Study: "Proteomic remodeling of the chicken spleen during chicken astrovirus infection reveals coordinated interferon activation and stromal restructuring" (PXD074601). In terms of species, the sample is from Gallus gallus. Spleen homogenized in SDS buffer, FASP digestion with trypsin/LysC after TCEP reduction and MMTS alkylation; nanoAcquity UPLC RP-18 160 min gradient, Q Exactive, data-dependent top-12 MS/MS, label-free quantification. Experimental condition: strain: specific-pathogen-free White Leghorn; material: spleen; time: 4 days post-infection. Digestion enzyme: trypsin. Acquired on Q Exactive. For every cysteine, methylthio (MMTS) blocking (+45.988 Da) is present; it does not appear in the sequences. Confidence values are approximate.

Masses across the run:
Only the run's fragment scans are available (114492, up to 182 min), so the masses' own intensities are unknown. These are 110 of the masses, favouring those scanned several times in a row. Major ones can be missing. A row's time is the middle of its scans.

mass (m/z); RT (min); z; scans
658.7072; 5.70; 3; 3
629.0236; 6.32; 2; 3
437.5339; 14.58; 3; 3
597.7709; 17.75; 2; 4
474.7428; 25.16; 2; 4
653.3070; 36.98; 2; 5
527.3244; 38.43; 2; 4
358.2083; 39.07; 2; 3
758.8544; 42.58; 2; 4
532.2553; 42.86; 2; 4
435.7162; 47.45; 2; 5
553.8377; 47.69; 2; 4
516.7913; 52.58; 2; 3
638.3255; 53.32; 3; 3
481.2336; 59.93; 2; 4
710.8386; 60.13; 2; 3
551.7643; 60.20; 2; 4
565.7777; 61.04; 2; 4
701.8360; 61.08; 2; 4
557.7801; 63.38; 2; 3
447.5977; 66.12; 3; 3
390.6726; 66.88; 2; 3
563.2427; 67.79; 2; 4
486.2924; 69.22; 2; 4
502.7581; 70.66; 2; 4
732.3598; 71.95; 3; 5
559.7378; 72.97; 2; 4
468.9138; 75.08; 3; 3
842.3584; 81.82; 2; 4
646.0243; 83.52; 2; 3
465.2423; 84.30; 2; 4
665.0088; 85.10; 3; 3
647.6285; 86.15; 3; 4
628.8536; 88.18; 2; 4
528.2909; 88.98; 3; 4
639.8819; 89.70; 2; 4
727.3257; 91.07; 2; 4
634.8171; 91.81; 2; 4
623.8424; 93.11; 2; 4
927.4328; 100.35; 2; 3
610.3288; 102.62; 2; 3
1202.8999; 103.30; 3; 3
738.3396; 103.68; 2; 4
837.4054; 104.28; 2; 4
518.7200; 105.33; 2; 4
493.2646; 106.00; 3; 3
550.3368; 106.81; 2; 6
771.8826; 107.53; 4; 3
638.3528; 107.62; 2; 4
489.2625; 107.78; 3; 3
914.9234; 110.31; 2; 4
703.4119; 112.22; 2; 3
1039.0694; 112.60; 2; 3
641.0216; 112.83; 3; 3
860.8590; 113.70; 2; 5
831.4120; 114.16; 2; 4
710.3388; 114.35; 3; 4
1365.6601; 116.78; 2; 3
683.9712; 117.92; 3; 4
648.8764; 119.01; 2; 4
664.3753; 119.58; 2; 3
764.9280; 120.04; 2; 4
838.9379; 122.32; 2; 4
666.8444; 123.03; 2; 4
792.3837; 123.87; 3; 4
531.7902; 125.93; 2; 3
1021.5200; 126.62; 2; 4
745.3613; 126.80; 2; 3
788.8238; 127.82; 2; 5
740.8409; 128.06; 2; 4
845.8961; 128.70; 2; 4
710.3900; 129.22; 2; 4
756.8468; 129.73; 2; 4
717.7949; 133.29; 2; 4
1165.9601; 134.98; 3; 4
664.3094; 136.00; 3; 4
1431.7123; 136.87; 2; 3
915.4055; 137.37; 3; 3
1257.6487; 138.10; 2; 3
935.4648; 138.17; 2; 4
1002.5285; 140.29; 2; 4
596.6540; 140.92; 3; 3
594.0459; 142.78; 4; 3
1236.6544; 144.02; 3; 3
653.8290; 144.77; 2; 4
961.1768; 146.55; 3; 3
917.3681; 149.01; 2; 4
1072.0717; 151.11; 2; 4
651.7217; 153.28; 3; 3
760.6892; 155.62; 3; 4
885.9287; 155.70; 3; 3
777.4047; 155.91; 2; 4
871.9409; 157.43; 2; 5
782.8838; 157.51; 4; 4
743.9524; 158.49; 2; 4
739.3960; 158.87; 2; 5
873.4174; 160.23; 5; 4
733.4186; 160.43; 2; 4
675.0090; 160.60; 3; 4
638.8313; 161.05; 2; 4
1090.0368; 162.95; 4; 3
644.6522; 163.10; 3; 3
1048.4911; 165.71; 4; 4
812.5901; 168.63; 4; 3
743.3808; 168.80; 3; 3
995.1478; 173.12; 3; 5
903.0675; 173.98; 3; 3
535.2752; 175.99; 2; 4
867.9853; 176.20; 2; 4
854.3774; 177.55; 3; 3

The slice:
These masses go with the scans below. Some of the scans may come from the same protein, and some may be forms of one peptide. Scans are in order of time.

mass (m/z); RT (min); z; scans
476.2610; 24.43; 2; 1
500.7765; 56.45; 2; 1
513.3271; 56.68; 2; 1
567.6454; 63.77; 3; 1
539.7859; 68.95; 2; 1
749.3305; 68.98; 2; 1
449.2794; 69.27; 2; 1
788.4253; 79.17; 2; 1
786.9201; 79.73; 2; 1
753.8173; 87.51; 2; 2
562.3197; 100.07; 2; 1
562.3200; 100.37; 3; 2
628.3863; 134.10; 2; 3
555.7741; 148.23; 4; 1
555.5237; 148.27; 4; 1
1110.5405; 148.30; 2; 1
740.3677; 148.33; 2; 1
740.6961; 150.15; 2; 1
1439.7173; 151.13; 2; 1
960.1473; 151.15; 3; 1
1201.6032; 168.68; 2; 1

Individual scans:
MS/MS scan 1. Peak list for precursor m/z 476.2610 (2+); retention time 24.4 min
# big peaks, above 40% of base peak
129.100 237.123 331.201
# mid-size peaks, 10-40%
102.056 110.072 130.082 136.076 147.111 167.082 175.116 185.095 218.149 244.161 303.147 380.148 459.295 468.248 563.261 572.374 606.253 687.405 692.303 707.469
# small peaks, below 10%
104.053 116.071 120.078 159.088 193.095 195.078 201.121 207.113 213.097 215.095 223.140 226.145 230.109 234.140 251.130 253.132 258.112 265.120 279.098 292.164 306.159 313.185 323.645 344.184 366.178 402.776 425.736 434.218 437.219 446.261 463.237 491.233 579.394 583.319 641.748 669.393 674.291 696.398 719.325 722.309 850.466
Fragment ions: 147.111 y1 | 331.201 y3 | 459.295 y4 | 572.374 y5 | 687.405 y6 | 850.466 y7 | 425.736 y7^2+ | 265.120 b2 | 380.148 b3 | 313.185 y3-H2O | 669.393 y6-H2O | 237.123 a2 | 279.098 internal YD | 136.076 imm Y
Assignment: TYDIKPSK [99%]
Protein: Nipsnap homolog 3A (NIPSNAP3A, A0A8V0YMM3)

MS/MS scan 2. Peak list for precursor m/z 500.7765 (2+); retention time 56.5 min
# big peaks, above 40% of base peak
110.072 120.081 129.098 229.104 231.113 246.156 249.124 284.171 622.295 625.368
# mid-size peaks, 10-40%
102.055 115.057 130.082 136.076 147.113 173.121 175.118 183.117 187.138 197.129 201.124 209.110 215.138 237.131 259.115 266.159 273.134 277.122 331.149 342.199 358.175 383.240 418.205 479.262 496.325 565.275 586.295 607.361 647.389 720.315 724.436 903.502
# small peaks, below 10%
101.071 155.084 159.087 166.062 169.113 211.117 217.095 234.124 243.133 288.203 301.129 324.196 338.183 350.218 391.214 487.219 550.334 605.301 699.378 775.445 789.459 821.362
Fragment ions: 147.113 y1 | 284.171 y2 | 383.240 y3 | 496.325 y4 | 625.368 y5 | 724.436 y6 | 277.122 b2 | 607.361 y5-H2O | 358.175 b3-H2O | 487.219 b4-H2O | 699.378 b6-H2O | 102.055 a1 | 249.124 a2 | 215.138 internal EL-CO | 243.133 internal EL | 350.218 internal LVH | 479.262 internal ELVH | 110.072 imm H | 120.081 imm F
Assignment: EFVELVHK [99%]
Protein: Nipsnap homolog 3A (NIPSNAP3A, A0A8V0YMM3)

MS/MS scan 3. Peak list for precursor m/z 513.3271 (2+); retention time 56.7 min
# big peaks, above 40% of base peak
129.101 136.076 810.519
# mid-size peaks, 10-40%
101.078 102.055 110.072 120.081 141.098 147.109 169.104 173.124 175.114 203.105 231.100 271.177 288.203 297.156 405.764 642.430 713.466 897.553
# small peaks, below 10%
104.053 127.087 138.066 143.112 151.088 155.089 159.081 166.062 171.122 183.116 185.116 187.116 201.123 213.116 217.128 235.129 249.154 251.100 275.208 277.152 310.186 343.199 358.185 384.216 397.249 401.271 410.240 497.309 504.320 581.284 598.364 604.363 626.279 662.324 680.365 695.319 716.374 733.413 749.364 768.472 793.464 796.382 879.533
Fragment ions: 288.203 y2 | 642.430 y5 | 713.466 y6 | 810.519 y7 | 405.764 y7^2+ | 897.553 y8 | 271.177 y2-NH3 | 397.249 y7-NH3^2+ | 879.533 y8-H2O | 504.320 precursor-H2O^2+ | 297.156 internal PAQ | 410.240 internal PAQI
Assignment: KSPAQILLR [95%]
Protein: Aldo-keto reductase family 1 member A1 (AKR1A1, Q5ZK84)

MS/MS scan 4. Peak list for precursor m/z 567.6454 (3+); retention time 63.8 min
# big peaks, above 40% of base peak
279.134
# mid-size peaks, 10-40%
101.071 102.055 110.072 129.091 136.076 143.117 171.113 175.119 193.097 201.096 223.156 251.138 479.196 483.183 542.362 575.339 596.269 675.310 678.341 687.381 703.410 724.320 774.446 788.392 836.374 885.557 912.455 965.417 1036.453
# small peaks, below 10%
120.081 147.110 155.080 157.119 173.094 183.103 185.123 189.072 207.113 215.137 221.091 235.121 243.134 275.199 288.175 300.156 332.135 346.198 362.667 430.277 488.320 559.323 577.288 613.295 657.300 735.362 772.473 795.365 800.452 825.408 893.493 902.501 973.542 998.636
Fragment ions: 542.362 y5 | 800.452 y7 | 235.121 b2 | 479.196 b4 | 675.310 b6 | 788.392 b7 | 332.135 b3-H2O | 657.300 b6-H2O | 102.055 imm E | 110.072 imm H
Assignment: HPDEPVLLEEPGIKK [90%]
Protein: Aldo-keto reductase family 1 member A1 (AKR1A1, Q5ZK84)
Probable second peptide in the scan: HTDELQAQAQSSLLR/3 at m/z 566.29, with 175.119 y1 | 483.183 b4 | 488.320 y4 | 596.269 b5 | 703.410 y6 | 774.446 y7 | 795.365 b7 | 902.501 y8 | 973.542 y9

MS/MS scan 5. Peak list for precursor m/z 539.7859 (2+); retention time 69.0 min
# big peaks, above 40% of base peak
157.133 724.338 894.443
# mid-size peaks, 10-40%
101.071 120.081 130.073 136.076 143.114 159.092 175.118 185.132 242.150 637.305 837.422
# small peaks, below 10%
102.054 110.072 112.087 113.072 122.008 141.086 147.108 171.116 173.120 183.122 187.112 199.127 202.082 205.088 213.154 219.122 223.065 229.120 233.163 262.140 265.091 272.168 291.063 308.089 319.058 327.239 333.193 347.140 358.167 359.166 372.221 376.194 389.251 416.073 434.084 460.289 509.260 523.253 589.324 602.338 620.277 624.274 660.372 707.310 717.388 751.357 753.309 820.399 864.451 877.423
Fragment ions: 175.118 y1 | 376.194 y3 | 637.305 y5 | 724.338 y6 | 837.422 y7 | 894.443 y8 | 242.150 b3 | 359.166 y3-NH3 | 620.277 y5-NH3 | 707.310 y6-NH3 | 820.399 y7-NH3 | 877.423 y8-NH3 | 157.133 a2 | 202.082 internal SN | 112.087 imm R-NH3 | 120.081 imm F
Assignment: AIGLSNFNSR [99%]
Protein: Aldo-keto reductase family 1 member A1 (AKR1A1, Q5ZK84)

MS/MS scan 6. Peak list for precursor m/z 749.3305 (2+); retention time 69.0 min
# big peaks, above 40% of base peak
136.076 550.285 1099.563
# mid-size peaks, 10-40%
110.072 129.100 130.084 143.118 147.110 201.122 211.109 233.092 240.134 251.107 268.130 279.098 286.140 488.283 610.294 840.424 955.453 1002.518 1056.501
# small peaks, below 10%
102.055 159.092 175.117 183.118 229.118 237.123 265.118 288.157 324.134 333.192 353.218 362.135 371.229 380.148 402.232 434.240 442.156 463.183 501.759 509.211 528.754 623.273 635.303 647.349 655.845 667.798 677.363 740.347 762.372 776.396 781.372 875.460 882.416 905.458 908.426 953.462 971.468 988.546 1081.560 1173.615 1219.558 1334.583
Fragment ions: 147.110 y1 | 333.192 y2 | 434.240 y3 | 677.363 y5 | 840.424 y6 | 955.453 y7 | 1056.501 y8 | 528.754 y8^2+ | 1219.558 y9 | 1334.583 y10 | 667.798 y10^2+ | 279.098 b2 | 442.156 b3 | 130.084 y1-NH3 | 362.135 internal DYT-H2O | 380.148 internal DYT | 136.076 imm Y | 159.092 imm W
Assignment: YDYTDYKDTWK [99%]
Protein: Aldo-keto reductase family 1 member A1 (AKR1A1, Q5ZK84)

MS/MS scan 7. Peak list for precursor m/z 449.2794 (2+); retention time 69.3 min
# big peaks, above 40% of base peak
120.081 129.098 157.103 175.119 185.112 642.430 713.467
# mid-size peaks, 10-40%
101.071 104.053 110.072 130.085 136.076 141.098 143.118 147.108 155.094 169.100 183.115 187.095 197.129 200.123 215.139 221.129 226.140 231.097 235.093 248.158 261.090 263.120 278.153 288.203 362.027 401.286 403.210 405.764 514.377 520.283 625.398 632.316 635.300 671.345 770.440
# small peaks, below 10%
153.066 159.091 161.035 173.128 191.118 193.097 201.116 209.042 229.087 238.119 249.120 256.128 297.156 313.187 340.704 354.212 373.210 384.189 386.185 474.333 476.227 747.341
Relative to scan 3, this peptide measures about 128.10 Da lighter. Shared peaks include scan 3's y2, y5, y6 and y7^2+.
Fragment ions: 175.119 y1 | 288.203 y2 | 401.286 y3 | 642.430 y5 | 713.467 y6 | 405.764 y7^2+ | 256.128 b3 | 384.189 b4 | 625.398 y5-NH3 | 238.119 b3-H2O | 297.156 internal PAQ | 313.187 internal AQI | 101.071 imm Q
Assignment: SPAQILLR [99%]
Protein: Aldo-keto reductase family 1 member A1 (AKR1A1, Q5ZK84)

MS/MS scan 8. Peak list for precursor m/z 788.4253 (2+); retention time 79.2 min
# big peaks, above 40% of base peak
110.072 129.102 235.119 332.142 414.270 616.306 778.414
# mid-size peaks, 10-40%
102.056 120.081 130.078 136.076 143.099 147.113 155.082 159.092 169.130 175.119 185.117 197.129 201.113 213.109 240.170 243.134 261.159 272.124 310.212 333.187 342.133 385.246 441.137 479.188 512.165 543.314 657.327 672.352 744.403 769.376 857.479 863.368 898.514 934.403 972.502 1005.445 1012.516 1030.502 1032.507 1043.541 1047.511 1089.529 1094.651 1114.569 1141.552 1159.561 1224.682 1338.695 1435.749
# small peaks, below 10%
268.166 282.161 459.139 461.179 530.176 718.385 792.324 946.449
Fragment ions: 147.113 y1 | 414.270 y4 | 543.314 y5 | 672.352 y6 | 898.514 y8 | 1094.651 y10 | 1338.695 y12 | 1435.749 y13 | 718.385 y13^2+ | 235.119 b2 | 479.188 b4 | 1030.502 b9 | 1159.561 b10 | 657.327 b12^2+ | 129.102 y1-H2O | 332.142 b3-H2O | 461.179 b4-H2O | 1012.516 b9-H2O | 1141.552 b10-H2O | 778.414 precursor-NH3^2+ | 155.082 internal PG | 197.129 internal PV | 243.134 internal LE | 268.166 internal PGI | 310.212 internal PVL | 102.056 imm E | 110.072 imm H
Assignment: HPDEPVLLEEPGIK isolated at M+3 [99%]
Protein: Aldo-keto reductase family 1 member A1 (AKR1A1, Q5ZK84)

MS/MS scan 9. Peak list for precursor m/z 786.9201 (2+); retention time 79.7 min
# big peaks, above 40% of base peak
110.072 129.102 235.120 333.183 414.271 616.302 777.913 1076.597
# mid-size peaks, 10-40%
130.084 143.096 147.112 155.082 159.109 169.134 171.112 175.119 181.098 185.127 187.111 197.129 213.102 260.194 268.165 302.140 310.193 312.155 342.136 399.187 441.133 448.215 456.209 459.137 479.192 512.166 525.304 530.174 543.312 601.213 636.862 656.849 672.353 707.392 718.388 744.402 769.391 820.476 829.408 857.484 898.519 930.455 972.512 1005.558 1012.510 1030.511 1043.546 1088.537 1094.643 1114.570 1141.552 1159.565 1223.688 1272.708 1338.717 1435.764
Relative to scan 4, this peptide measures about 128.09 Da lighter. Shared peaks include that scan's b2 and b4. Shifted by that mass: scan 4's y5 to 414.271 (y4 here), y7 to 672.353 (y6 here).
Fragment ions: 147.112 y1 | 260.194 y2 | 414.271 y4 | 543.312 y5 | 672.353 y6 | 898.519 y8 | 1094.643 y10 | 1223.688 y11 | 1338.717 y12 | 1435.764 y13 | 718.388 y13^2+ | 235.120 b2 | 479.192 b4 | 1030.511 b9 | 1159.565 b10 | 129.102 y1-H2O | 130.084 y1-NH3 | 525.304 y5-H2O | 1012.510 b9-H2O | 1141.552 b10-H2O | 777.913 precursor-H2O^2+ | 268.165 internal PGI | 110.072 imm H
Assignment: HPDEPVLLEEPGIK [99%]
Protein: Aldo-keto reductase family 1 member A1 (AKR1A1, Q5ZK84)

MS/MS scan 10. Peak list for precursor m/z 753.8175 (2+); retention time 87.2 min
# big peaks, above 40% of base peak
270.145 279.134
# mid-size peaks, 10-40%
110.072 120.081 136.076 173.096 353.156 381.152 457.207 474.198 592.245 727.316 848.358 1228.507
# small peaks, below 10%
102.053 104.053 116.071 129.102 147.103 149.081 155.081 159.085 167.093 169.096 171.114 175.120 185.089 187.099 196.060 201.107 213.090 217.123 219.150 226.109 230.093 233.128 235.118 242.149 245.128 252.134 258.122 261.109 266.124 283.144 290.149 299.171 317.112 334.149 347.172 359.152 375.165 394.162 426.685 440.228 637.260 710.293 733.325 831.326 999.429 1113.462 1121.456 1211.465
Fragment ions: 279.134 y2 | 394.162 y3 | 381.152 b4 | 592.245 b6 | 426.685 b8^2+ | 999.429 b9 | 1113.462 b10 | 1228.507 b11 | 637.260 y5-H2O | 1211.465 b11-NH3 | 353.156 a4 | 235.118 internal HP | 245.128 internal PF | 266.124 internal AGH | 375.165 internal PNY | 474.198 internal PFND | 733.325 internal PNYPFN | 110.072 imm H | 120.081 imm F | 136.076 imm Y
Assignment: DAGHPNYPFNDPY [99%]
Protein: Aldo-keto reductase family 1 member A1 (AKR1A1, Q5ZK84)

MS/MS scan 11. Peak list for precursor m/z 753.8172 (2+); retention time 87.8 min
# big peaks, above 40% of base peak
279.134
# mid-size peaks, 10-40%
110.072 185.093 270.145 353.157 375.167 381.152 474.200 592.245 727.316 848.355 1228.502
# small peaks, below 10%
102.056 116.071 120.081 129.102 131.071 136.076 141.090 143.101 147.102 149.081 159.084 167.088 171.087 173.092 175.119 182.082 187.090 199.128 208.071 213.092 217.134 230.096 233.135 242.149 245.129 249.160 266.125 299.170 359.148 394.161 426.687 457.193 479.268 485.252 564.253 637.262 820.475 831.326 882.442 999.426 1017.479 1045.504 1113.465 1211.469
Same precursor as scan 10. Shared peaks include that scan's b4, b6, b8^2+, b9, b10, b11, y2 and y3.
Fragment ions: 182.082 y1 | 279.134 y2 | 394.161 y3 | 381.152 b4 | 592.245 b6 | 426.687 b8^2+ | 999.426 b9 | 1113.465 b10 | 1228.502 b11 | 637.262 y5-H2O | 1211.469 b11-NH3 | 353.157 a4 | 564.253 a6 | 217.134 internal PF-CO | 245.129 internal PF | 266.125 internal AGH | 375.167 internal PNY | 474.200 internal PFND | 110.072 imm H | 120.081 imm F | 136.076 imm Y
Assignment: DAGHPNYPFNDPY [99%]
Protein: Aldo-keto reductase family 1 member A1 (AKR1A1, Q5ZK84)

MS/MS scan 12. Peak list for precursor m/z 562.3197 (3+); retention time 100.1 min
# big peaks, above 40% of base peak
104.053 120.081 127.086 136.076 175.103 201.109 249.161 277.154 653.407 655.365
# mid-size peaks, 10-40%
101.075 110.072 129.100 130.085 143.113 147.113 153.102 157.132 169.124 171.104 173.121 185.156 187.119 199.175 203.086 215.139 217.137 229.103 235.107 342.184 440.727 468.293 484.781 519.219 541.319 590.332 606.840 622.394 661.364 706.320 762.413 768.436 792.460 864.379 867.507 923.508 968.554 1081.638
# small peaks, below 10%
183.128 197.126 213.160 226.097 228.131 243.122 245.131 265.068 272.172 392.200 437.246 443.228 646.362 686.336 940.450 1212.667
Fragment ions: 272.172 y2 | 468.293 y4 | 653.407 y6 | 768.436 y7 | 867.507 y8 | 968.554 y9 | 484.781 y9^2+ | 1081.638 y10 | 541.319 y10^2+ | 1212.667 y11 | 606.840 y11^2+ | 655.365 y12^2+ | 437.246 y12^3+ | 277.154 b2 | 646.362 y12-H2O^2+ | 249.161 a2 | 342.184 internal PML | 104.053 imm M | 136.076 imm Y
Assignment: YIVPMLTVN(deam)GKPVPR [99%]
Protein: Aldo-keto reductase family 1 member A1 (AKR1A1, Q5ZK84)

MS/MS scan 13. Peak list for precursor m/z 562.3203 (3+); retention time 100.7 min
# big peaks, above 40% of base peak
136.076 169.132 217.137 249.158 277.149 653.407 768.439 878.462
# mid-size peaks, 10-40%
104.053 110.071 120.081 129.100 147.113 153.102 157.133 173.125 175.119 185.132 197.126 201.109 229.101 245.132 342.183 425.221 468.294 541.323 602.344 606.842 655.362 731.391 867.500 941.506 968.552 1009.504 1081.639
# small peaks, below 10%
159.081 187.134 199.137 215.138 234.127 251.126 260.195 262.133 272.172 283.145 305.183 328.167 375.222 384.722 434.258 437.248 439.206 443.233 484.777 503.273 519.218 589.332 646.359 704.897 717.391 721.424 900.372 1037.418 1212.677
Same precursor as scan 12. Shared peaks include that scan's y9, y9^2+, y10, y10^2+, y11, y11^2+, y12^2+ and y12^3+.
Fragment ions: 175.119 y1 | 272.172 y2 | 468.294 y4 | 653.407 y6 | 768.439 y7 | 384.722 y7^2+ | 867.500 y8 | 434.258 y8^2+ | 968.552 y9 | 484.777 y9^2+ | 1081.639 y10 | 541.323 y10^2+ | 1212.677 y11 | 606.842 y11^2+ | 655.362 y12^2+ | 437.248 y12^3+ | 704.897 y13^2+ | 717.391 b6 | 646.359 y12-H2O^2+ | 249.158 a2 | 215.138 internal LT | 217.137 internal ML-CO | 229.101 internal PM | 245.132 internal ML | 328.167 internal VPM | 342.183 internal PML | 443.233 internal PMLT | 104.053 imm M | 136.076 imm Y
Assignment: YIVPMLTVN(deam)GKPVPR [99%]
Protein: Aldo-keto reductase family 1 member A1 (AKR1A1, Q5ZK84)

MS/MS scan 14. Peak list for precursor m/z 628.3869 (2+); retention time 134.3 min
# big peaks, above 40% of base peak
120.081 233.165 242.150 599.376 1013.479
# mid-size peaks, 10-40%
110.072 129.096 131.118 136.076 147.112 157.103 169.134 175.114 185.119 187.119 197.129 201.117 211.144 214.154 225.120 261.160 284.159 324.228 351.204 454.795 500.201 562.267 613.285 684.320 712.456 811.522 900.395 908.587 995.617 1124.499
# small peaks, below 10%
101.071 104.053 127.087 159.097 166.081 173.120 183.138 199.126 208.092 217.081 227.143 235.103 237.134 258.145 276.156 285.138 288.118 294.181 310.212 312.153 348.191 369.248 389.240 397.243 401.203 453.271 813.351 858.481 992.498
Fragment ions: 147.112 y1 | 276.156 y2 | 389.240 y3 | 599.376 y5 | 712.456 y6 | 811.522 y7 | 908.587 y8 | 454.795 y8^2+ | 995.617 y9 | 261.160 b2 | 348.191 b3 | 258.145 y2-H2O | 233.165 a2 | 169.134 internal PV-CO | 197.129 internal PV | 211.144 internal LP | 284.159 internal SPV | 310.212 internal PVL | 324.228 internal LPL | 397.243 internal ISPV | 453.271 internal PLIE | 120.081 imm F
Assignment: FISPVLPLIEK [99%]
Protein: Nipsnap homolog 3A (NIPSNAP3A, A0A8V0YMM3)

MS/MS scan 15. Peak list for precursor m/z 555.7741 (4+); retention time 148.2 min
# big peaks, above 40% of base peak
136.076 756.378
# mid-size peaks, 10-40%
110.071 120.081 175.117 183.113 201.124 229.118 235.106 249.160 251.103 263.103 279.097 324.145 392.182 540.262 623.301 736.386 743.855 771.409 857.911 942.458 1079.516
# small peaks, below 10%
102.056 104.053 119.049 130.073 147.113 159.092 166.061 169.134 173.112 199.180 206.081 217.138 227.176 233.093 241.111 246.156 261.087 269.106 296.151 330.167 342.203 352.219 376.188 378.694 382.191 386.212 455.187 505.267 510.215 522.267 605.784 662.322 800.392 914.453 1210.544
Fragment ions: 175.117 y1 | 522.267 y4 | 330.167 y5^2+ | 756.378 y6 | 378.694 y6^2+ | 942.458 y7 | 1079.516 y8 | 540.262 y8^2+ | 605.784 y9^2+ | 662.322 y10^2+ | 743.855 y11^2+ | 800.392 y12^2+ | 857.911 y13^2+ | 914.453 y14^2+ | 229.118 b2 | 392.182 b3 | 505.267 b4 | 201.124 a2 | 241.111 internal MH-CO | 251.103 internal DY-CO | 269.106 internal MH | 279.097 internal DY | 296.151 internal HW-CO | 324.145 internal HW | 342.203 internal LDL | 382.191 internal LMH | 455.187 internal MHW | 102.056 imm E | 104.053 imm M | 110.071 imm H | 120.081 imm F | 136.076 imm Y | 159.092 imm W
Assignment: LDYLDLYLMHWPHAFER isolated at M+1 [99%]
Protein: Aldo-keto reductase family 1 member A1 (AKR1A1, Q5ZK84)

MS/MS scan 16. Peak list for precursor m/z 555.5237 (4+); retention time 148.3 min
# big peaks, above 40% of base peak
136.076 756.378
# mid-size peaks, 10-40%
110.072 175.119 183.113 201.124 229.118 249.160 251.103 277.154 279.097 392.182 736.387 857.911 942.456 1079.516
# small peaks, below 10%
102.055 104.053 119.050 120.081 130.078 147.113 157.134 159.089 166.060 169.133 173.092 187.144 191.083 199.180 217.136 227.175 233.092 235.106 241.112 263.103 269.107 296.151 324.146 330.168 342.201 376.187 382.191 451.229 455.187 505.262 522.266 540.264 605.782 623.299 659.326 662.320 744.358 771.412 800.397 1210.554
Fragment ions: 175.119 y1 | 451.229 y3 | 522.266 y4 | 659.326 y5 | 330.168 y5^2+ | 756.378 y6 | 942.456 y7 | 1079.516 y8 | 540.264 y8^2+ | 1210.554 y9 | 605.782 y9^2+ | 662.320 y10^2+ | 800.397 y12^2+ | 857.911 y13^2+ | 229.118 b2 | 392.182 b3 | 505.262 b4 | 201.124 a2 | 241.112 internal MH-CO | 249.160 internal YL-CO | 251.103 internal DY-CO | 269.107 internal MH | 277.154 internal YL | 279.097 internal DY | 296.151 internal HW-CO | 324.146 internal HW | 342.201 internal LDL | 382.191 internal LMH | 455.187 internal MHW | 102.055 imm E | 104.053 imm M | 110.072 imm H | 120.081 imm F | 136.076 imm Y | 159.089 imm W
Assignment: LDYLDLYLMHWPHAFER [99%]
Protein: Aldo-keto reductase family 1 member A1 (AKR1A1, Q5ZK84)

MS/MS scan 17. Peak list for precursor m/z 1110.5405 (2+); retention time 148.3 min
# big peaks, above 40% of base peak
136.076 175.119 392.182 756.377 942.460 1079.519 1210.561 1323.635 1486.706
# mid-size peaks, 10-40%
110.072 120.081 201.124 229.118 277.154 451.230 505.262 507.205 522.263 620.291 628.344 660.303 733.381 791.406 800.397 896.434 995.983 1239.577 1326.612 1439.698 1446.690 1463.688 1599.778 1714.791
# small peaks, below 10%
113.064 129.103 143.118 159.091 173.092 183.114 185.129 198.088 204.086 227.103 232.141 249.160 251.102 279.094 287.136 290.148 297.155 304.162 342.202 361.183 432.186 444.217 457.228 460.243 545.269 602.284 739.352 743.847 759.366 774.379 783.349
Fragment ions: 175.119 y1 | 304.162 y2 | 451.230 y3 | 522.263 y4 | 756.377 y6 | 942.460 y7 | 1079.519 y8 | 1210.561 y9 | 1323.635 y10 | 1486.706 y11 | 743.847 y11^2+ | 1599.778 y12 | 800.397 y12^2+ | 1714.791 y13 | 995.983 y15^2+ | 229.118 b2 | 392.182 b3 | 505.262 b4 | 620.291 b5 | 733.381 b6 | 896.434 b7 | 1463.688 b11 | 287.136 y2-NH3 | 739.352 y6-NH3 | 791.406 y12-H2O^2+ | 602.284 b5-H2O | 201.124 a2 | 249.160 internal YL-CO | 277.154 internal YL | 342.202 internal LDL | 507.205 internal DYLD | 110.072 imm H | 120.081 imm F | 136.076 imm Y | 159.091 imm W
Assignment: LDYLDLYLMHWPHAFER isolated at M+1 [99%]
Protein: Aldo-keto reductase family 1 member A1 (AKR1A1, Q5ZK84)

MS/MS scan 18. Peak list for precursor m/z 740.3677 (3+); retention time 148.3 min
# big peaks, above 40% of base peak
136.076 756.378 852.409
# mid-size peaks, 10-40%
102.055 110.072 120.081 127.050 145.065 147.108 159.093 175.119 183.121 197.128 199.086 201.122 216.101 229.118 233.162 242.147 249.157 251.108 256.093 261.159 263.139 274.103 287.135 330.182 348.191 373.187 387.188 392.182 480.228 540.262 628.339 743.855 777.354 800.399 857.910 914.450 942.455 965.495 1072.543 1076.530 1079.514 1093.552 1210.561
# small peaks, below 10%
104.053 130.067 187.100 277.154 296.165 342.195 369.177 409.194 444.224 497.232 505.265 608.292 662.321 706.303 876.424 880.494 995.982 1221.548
Same neutral mass as scan 16, at another charge and at about the same time. Shared peaks include scan 16's y6, y7, y8, y8^2+, y9, y10^2+, y12^2+ and y13^2+.
Fragment ions: 175.119 y1 | 756.378 y6 | 942.455 y7 | 1079.514 y8 | 540.262 y8^2+ | 1210.561 y9 | 662.321 y10^2+ | 743.855 y11^2+ | 800.399 y12^2+ | 857.910 y13^2+ | 914.450 y14^2+ | 995.982 y15^2+ | 229.118 b2 | 392.182 b3 | 505.265 b4 | 287.135 y2-NH3 | 201.122 a2 | 277.154 internal YL | 102.055 imm E | 104.053 imm M | 110.072 imm H | 120.081 imm F | 136.076 imm Y | 159.093 imm W
Assignment: LDYLDLYLMHWPHAFER [90%]
Protein: Aldo-keto reductase family 1 member A1 (AKR1A1, Q5ZK84)
Probable second peptide in the scan: GSELQLPFQACLK/2 at m/z 740.37, with 274.103 b3 | 387.188 b4 | 409.194 y3 | 480.228 y4 | 608.292 y5 | 852.409 y7 | 965.495 y8 | 1093.552 y9

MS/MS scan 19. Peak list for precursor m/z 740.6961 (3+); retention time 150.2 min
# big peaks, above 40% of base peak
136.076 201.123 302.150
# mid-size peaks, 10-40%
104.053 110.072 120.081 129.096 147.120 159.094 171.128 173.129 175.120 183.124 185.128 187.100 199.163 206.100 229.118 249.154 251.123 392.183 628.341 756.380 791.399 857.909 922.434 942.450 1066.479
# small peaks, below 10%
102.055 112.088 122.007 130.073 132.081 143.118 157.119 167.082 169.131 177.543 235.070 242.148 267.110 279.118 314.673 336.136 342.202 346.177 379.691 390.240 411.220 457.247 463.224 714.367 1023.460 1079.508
Fragment ions: 175.120 y1 | 756.380 y6 | 942.450 y7 | 1079.508 y8 | 857.909 y13^2+ | 229.118 b2 | 392.183 b3 | 463.224 y7-NH3^2+ | 791.399 y12-H2O^2+ | 201.123 a2 | 342.202 internal LDL | 390.240 internal LYL | 102.055 imm E | 104.053 imm M | 110.072 imm H | 112.088 imm R-NH3 | 120.081 imm F | 136.076 imm Y | 159.094 imm W
Assignment: LDYLDLYLMHWPHAFER isolated at M+1 [85%]
Protein: Aldo-keto reductase family 1 member A1 (AKR1A1, Q5ZK84)

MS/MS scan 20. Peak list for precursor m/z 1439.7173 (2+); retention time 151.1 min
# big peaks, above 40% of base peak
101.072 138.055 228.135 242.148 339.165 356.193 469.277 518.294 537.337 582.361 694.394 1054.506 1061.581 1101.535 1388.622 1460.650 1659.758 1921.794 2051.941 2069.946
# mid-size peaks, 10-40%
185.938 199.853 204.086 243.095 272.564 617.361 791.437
Fragment ions: 518.294 y5 | 617.361 y6 | 1101.535 y10 | 2069.946 y18 | 469.277 b4 | 582.361 b5 | 2051.941 y18-H2O | 356.193 internal LQN | 101.072 imm Q
Assignment: ILQNLQVFDFSLTEEEMSHVGSLNK [90%]
Protein: Aldo-keto reductase family 1 member A1 (AKR1A1, Q5ZK84)

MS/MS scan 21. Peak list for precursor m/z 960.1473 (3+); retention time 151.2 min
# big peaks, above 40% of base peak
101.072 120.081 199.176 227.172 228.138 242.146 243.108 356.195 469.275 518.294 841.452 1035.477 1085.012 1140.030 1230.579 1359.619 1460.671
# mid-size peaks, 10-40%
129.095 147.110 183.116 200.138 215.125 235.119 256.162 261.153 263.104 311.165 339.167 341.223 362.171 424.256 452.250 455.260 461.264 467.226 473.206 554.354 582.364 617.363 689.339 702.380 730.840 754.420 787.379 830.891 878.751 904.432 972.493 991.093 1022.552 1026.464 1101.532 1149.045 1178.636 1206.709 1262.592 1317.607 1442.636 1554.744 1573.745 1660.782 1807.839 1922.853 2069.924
Same neutral mass as scan 20, at another charge and at about the same time. Recurring here: scan 20's b4, b5, y5, y6, y10 and y18.
Fragment ions: 147.110 y1 | 261.153 y2 | 461.264 y4 | 518.294 y5 | 617.363 y6 | 754.420 y7 | 841.452 y8 | 972.493 y9 | 1101.532 y10 | 1230.579 y11 | 1359.619 y12 | 1460.671 y13 | 730.840 y13^2+ | 1573.745 y14 | 787.379 y14^2+ | 1660.782 y15 | 830.891 y15^2+ | 1807.839 y16 | 904.432 y16^2+ | 1922.853 y17 | 2069.924 y18 | 1035.477 y18^2+ | 1085.012 y19^2+ | 1149.045 y20^2+ | 1262.592 y22^2+ | 227.172 b2 | 469.275 b4 | 582.364 b5 | 1442.636 y13-H2O | 1026.464 y18-H2O^2+ | 1140.030 y20-H2O^2+ | 1317.607 y23-H2O^2+ | 452.250 b4-NH3 | 243.108 internal QN | 263.104 internal FD | 356.195 internal LQN | 362.171 internal VFD | 455.260 internal NLQV | 101.072 imm Q | 120.081 imm F
Assignment: ILQNLQVFDFSLTEEEMSHVGSLNK [99%]
Protein: Aldo-keto reductase family 1 member A1 (AKR1A1, Q5ZK84)

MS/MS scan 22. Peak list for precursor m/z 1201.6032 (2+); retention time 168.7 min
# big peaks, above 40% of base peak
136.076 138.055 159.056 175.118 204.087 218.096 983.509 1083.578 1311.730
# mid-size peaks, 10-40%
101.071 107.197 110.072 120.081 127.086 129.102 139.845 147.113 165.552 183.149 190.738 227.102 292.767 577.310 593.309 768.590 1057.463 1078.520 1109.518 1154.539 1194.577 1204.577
Fragment ions: nothing assigned
Assignment: no reliable match

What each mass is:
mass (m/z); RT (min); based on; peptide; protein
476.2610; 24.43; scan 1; TYDIKPSK; NIPSNAP3A
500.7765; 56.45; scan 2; EFVELVHK; NIPSNAP3A
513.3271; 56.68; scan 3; KSPAQILLR; AKR1A1
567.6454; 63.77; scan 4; HPDEPVLLEEPGIKK; AKR1A1
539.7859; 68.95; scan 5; AIGLSNFNSR; AKR1A1
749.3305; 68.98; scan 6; YDYTDYKDTWK; AKR1A1
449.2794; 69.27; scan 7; SPAQILLR; AKR1A1
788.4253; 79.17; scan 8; HPDEPVLLEEPGIK isolated at M+3; AKR1A1
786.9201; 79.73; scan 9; HPDEPVLLEEPGIK; AKR1A1
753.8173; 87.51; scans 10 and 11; DAGHPNYPFNDPY; AKR1A1
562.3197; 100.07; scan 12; YIVPMLTVN(deam)GKPVPR; AKR1A1
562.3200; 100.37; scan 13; YIVPMLTVN(deam)GKPVPR; AKR1A1
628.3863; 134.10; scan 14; FISPVLPLIEK; NIPSNAP3A
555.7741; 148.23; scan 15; LDYLDLYLMHWPHAFER isolated at M+1; AKR1A1
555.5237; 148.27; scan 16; LDYLDLYLMHWPHAFER; AKR1A1
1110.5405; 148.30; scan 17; LDYLDLYLMHWPHAFER isolated at M+1; AKR1A1
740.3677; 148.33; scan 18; LDYLDLYLMHWPHAFER; AKR1A1
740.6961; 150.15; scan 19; LDYLDLYLMHWPHAFER isolated at M+1; AKR1A1
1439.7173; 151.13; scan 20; ILQNLQVFDFSLTEEEMSHVGSLNK; AKR1A1
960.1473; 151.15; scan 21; ILQNLQVFDFSLTEEEMSHVGSLNK; AKR1A1
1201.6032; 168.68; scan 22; unassigned; -

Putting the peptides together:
- Scans 1, 2 and 14: 3 peptides of Nipsnap homolog 3A (NIPSNAP3A, A0A8V0YMM3). These scans cover residues 44-51, 54-61 and 115-125 of its 289 residues.
- Scans 3, 4, 5, 6, 7, 8, 9, 10, 11, 12, 13, 15, 16, 17, 18, 19, 20 and 21: 10 peptides of Aldo-keto reductase family 1 member A1 (AKR1A1, Q5ZK84). These scans cover residues 106-122, 137-147, 160-169, 224-238, 245-253, 272-296 and 300-327 of its 327 residues.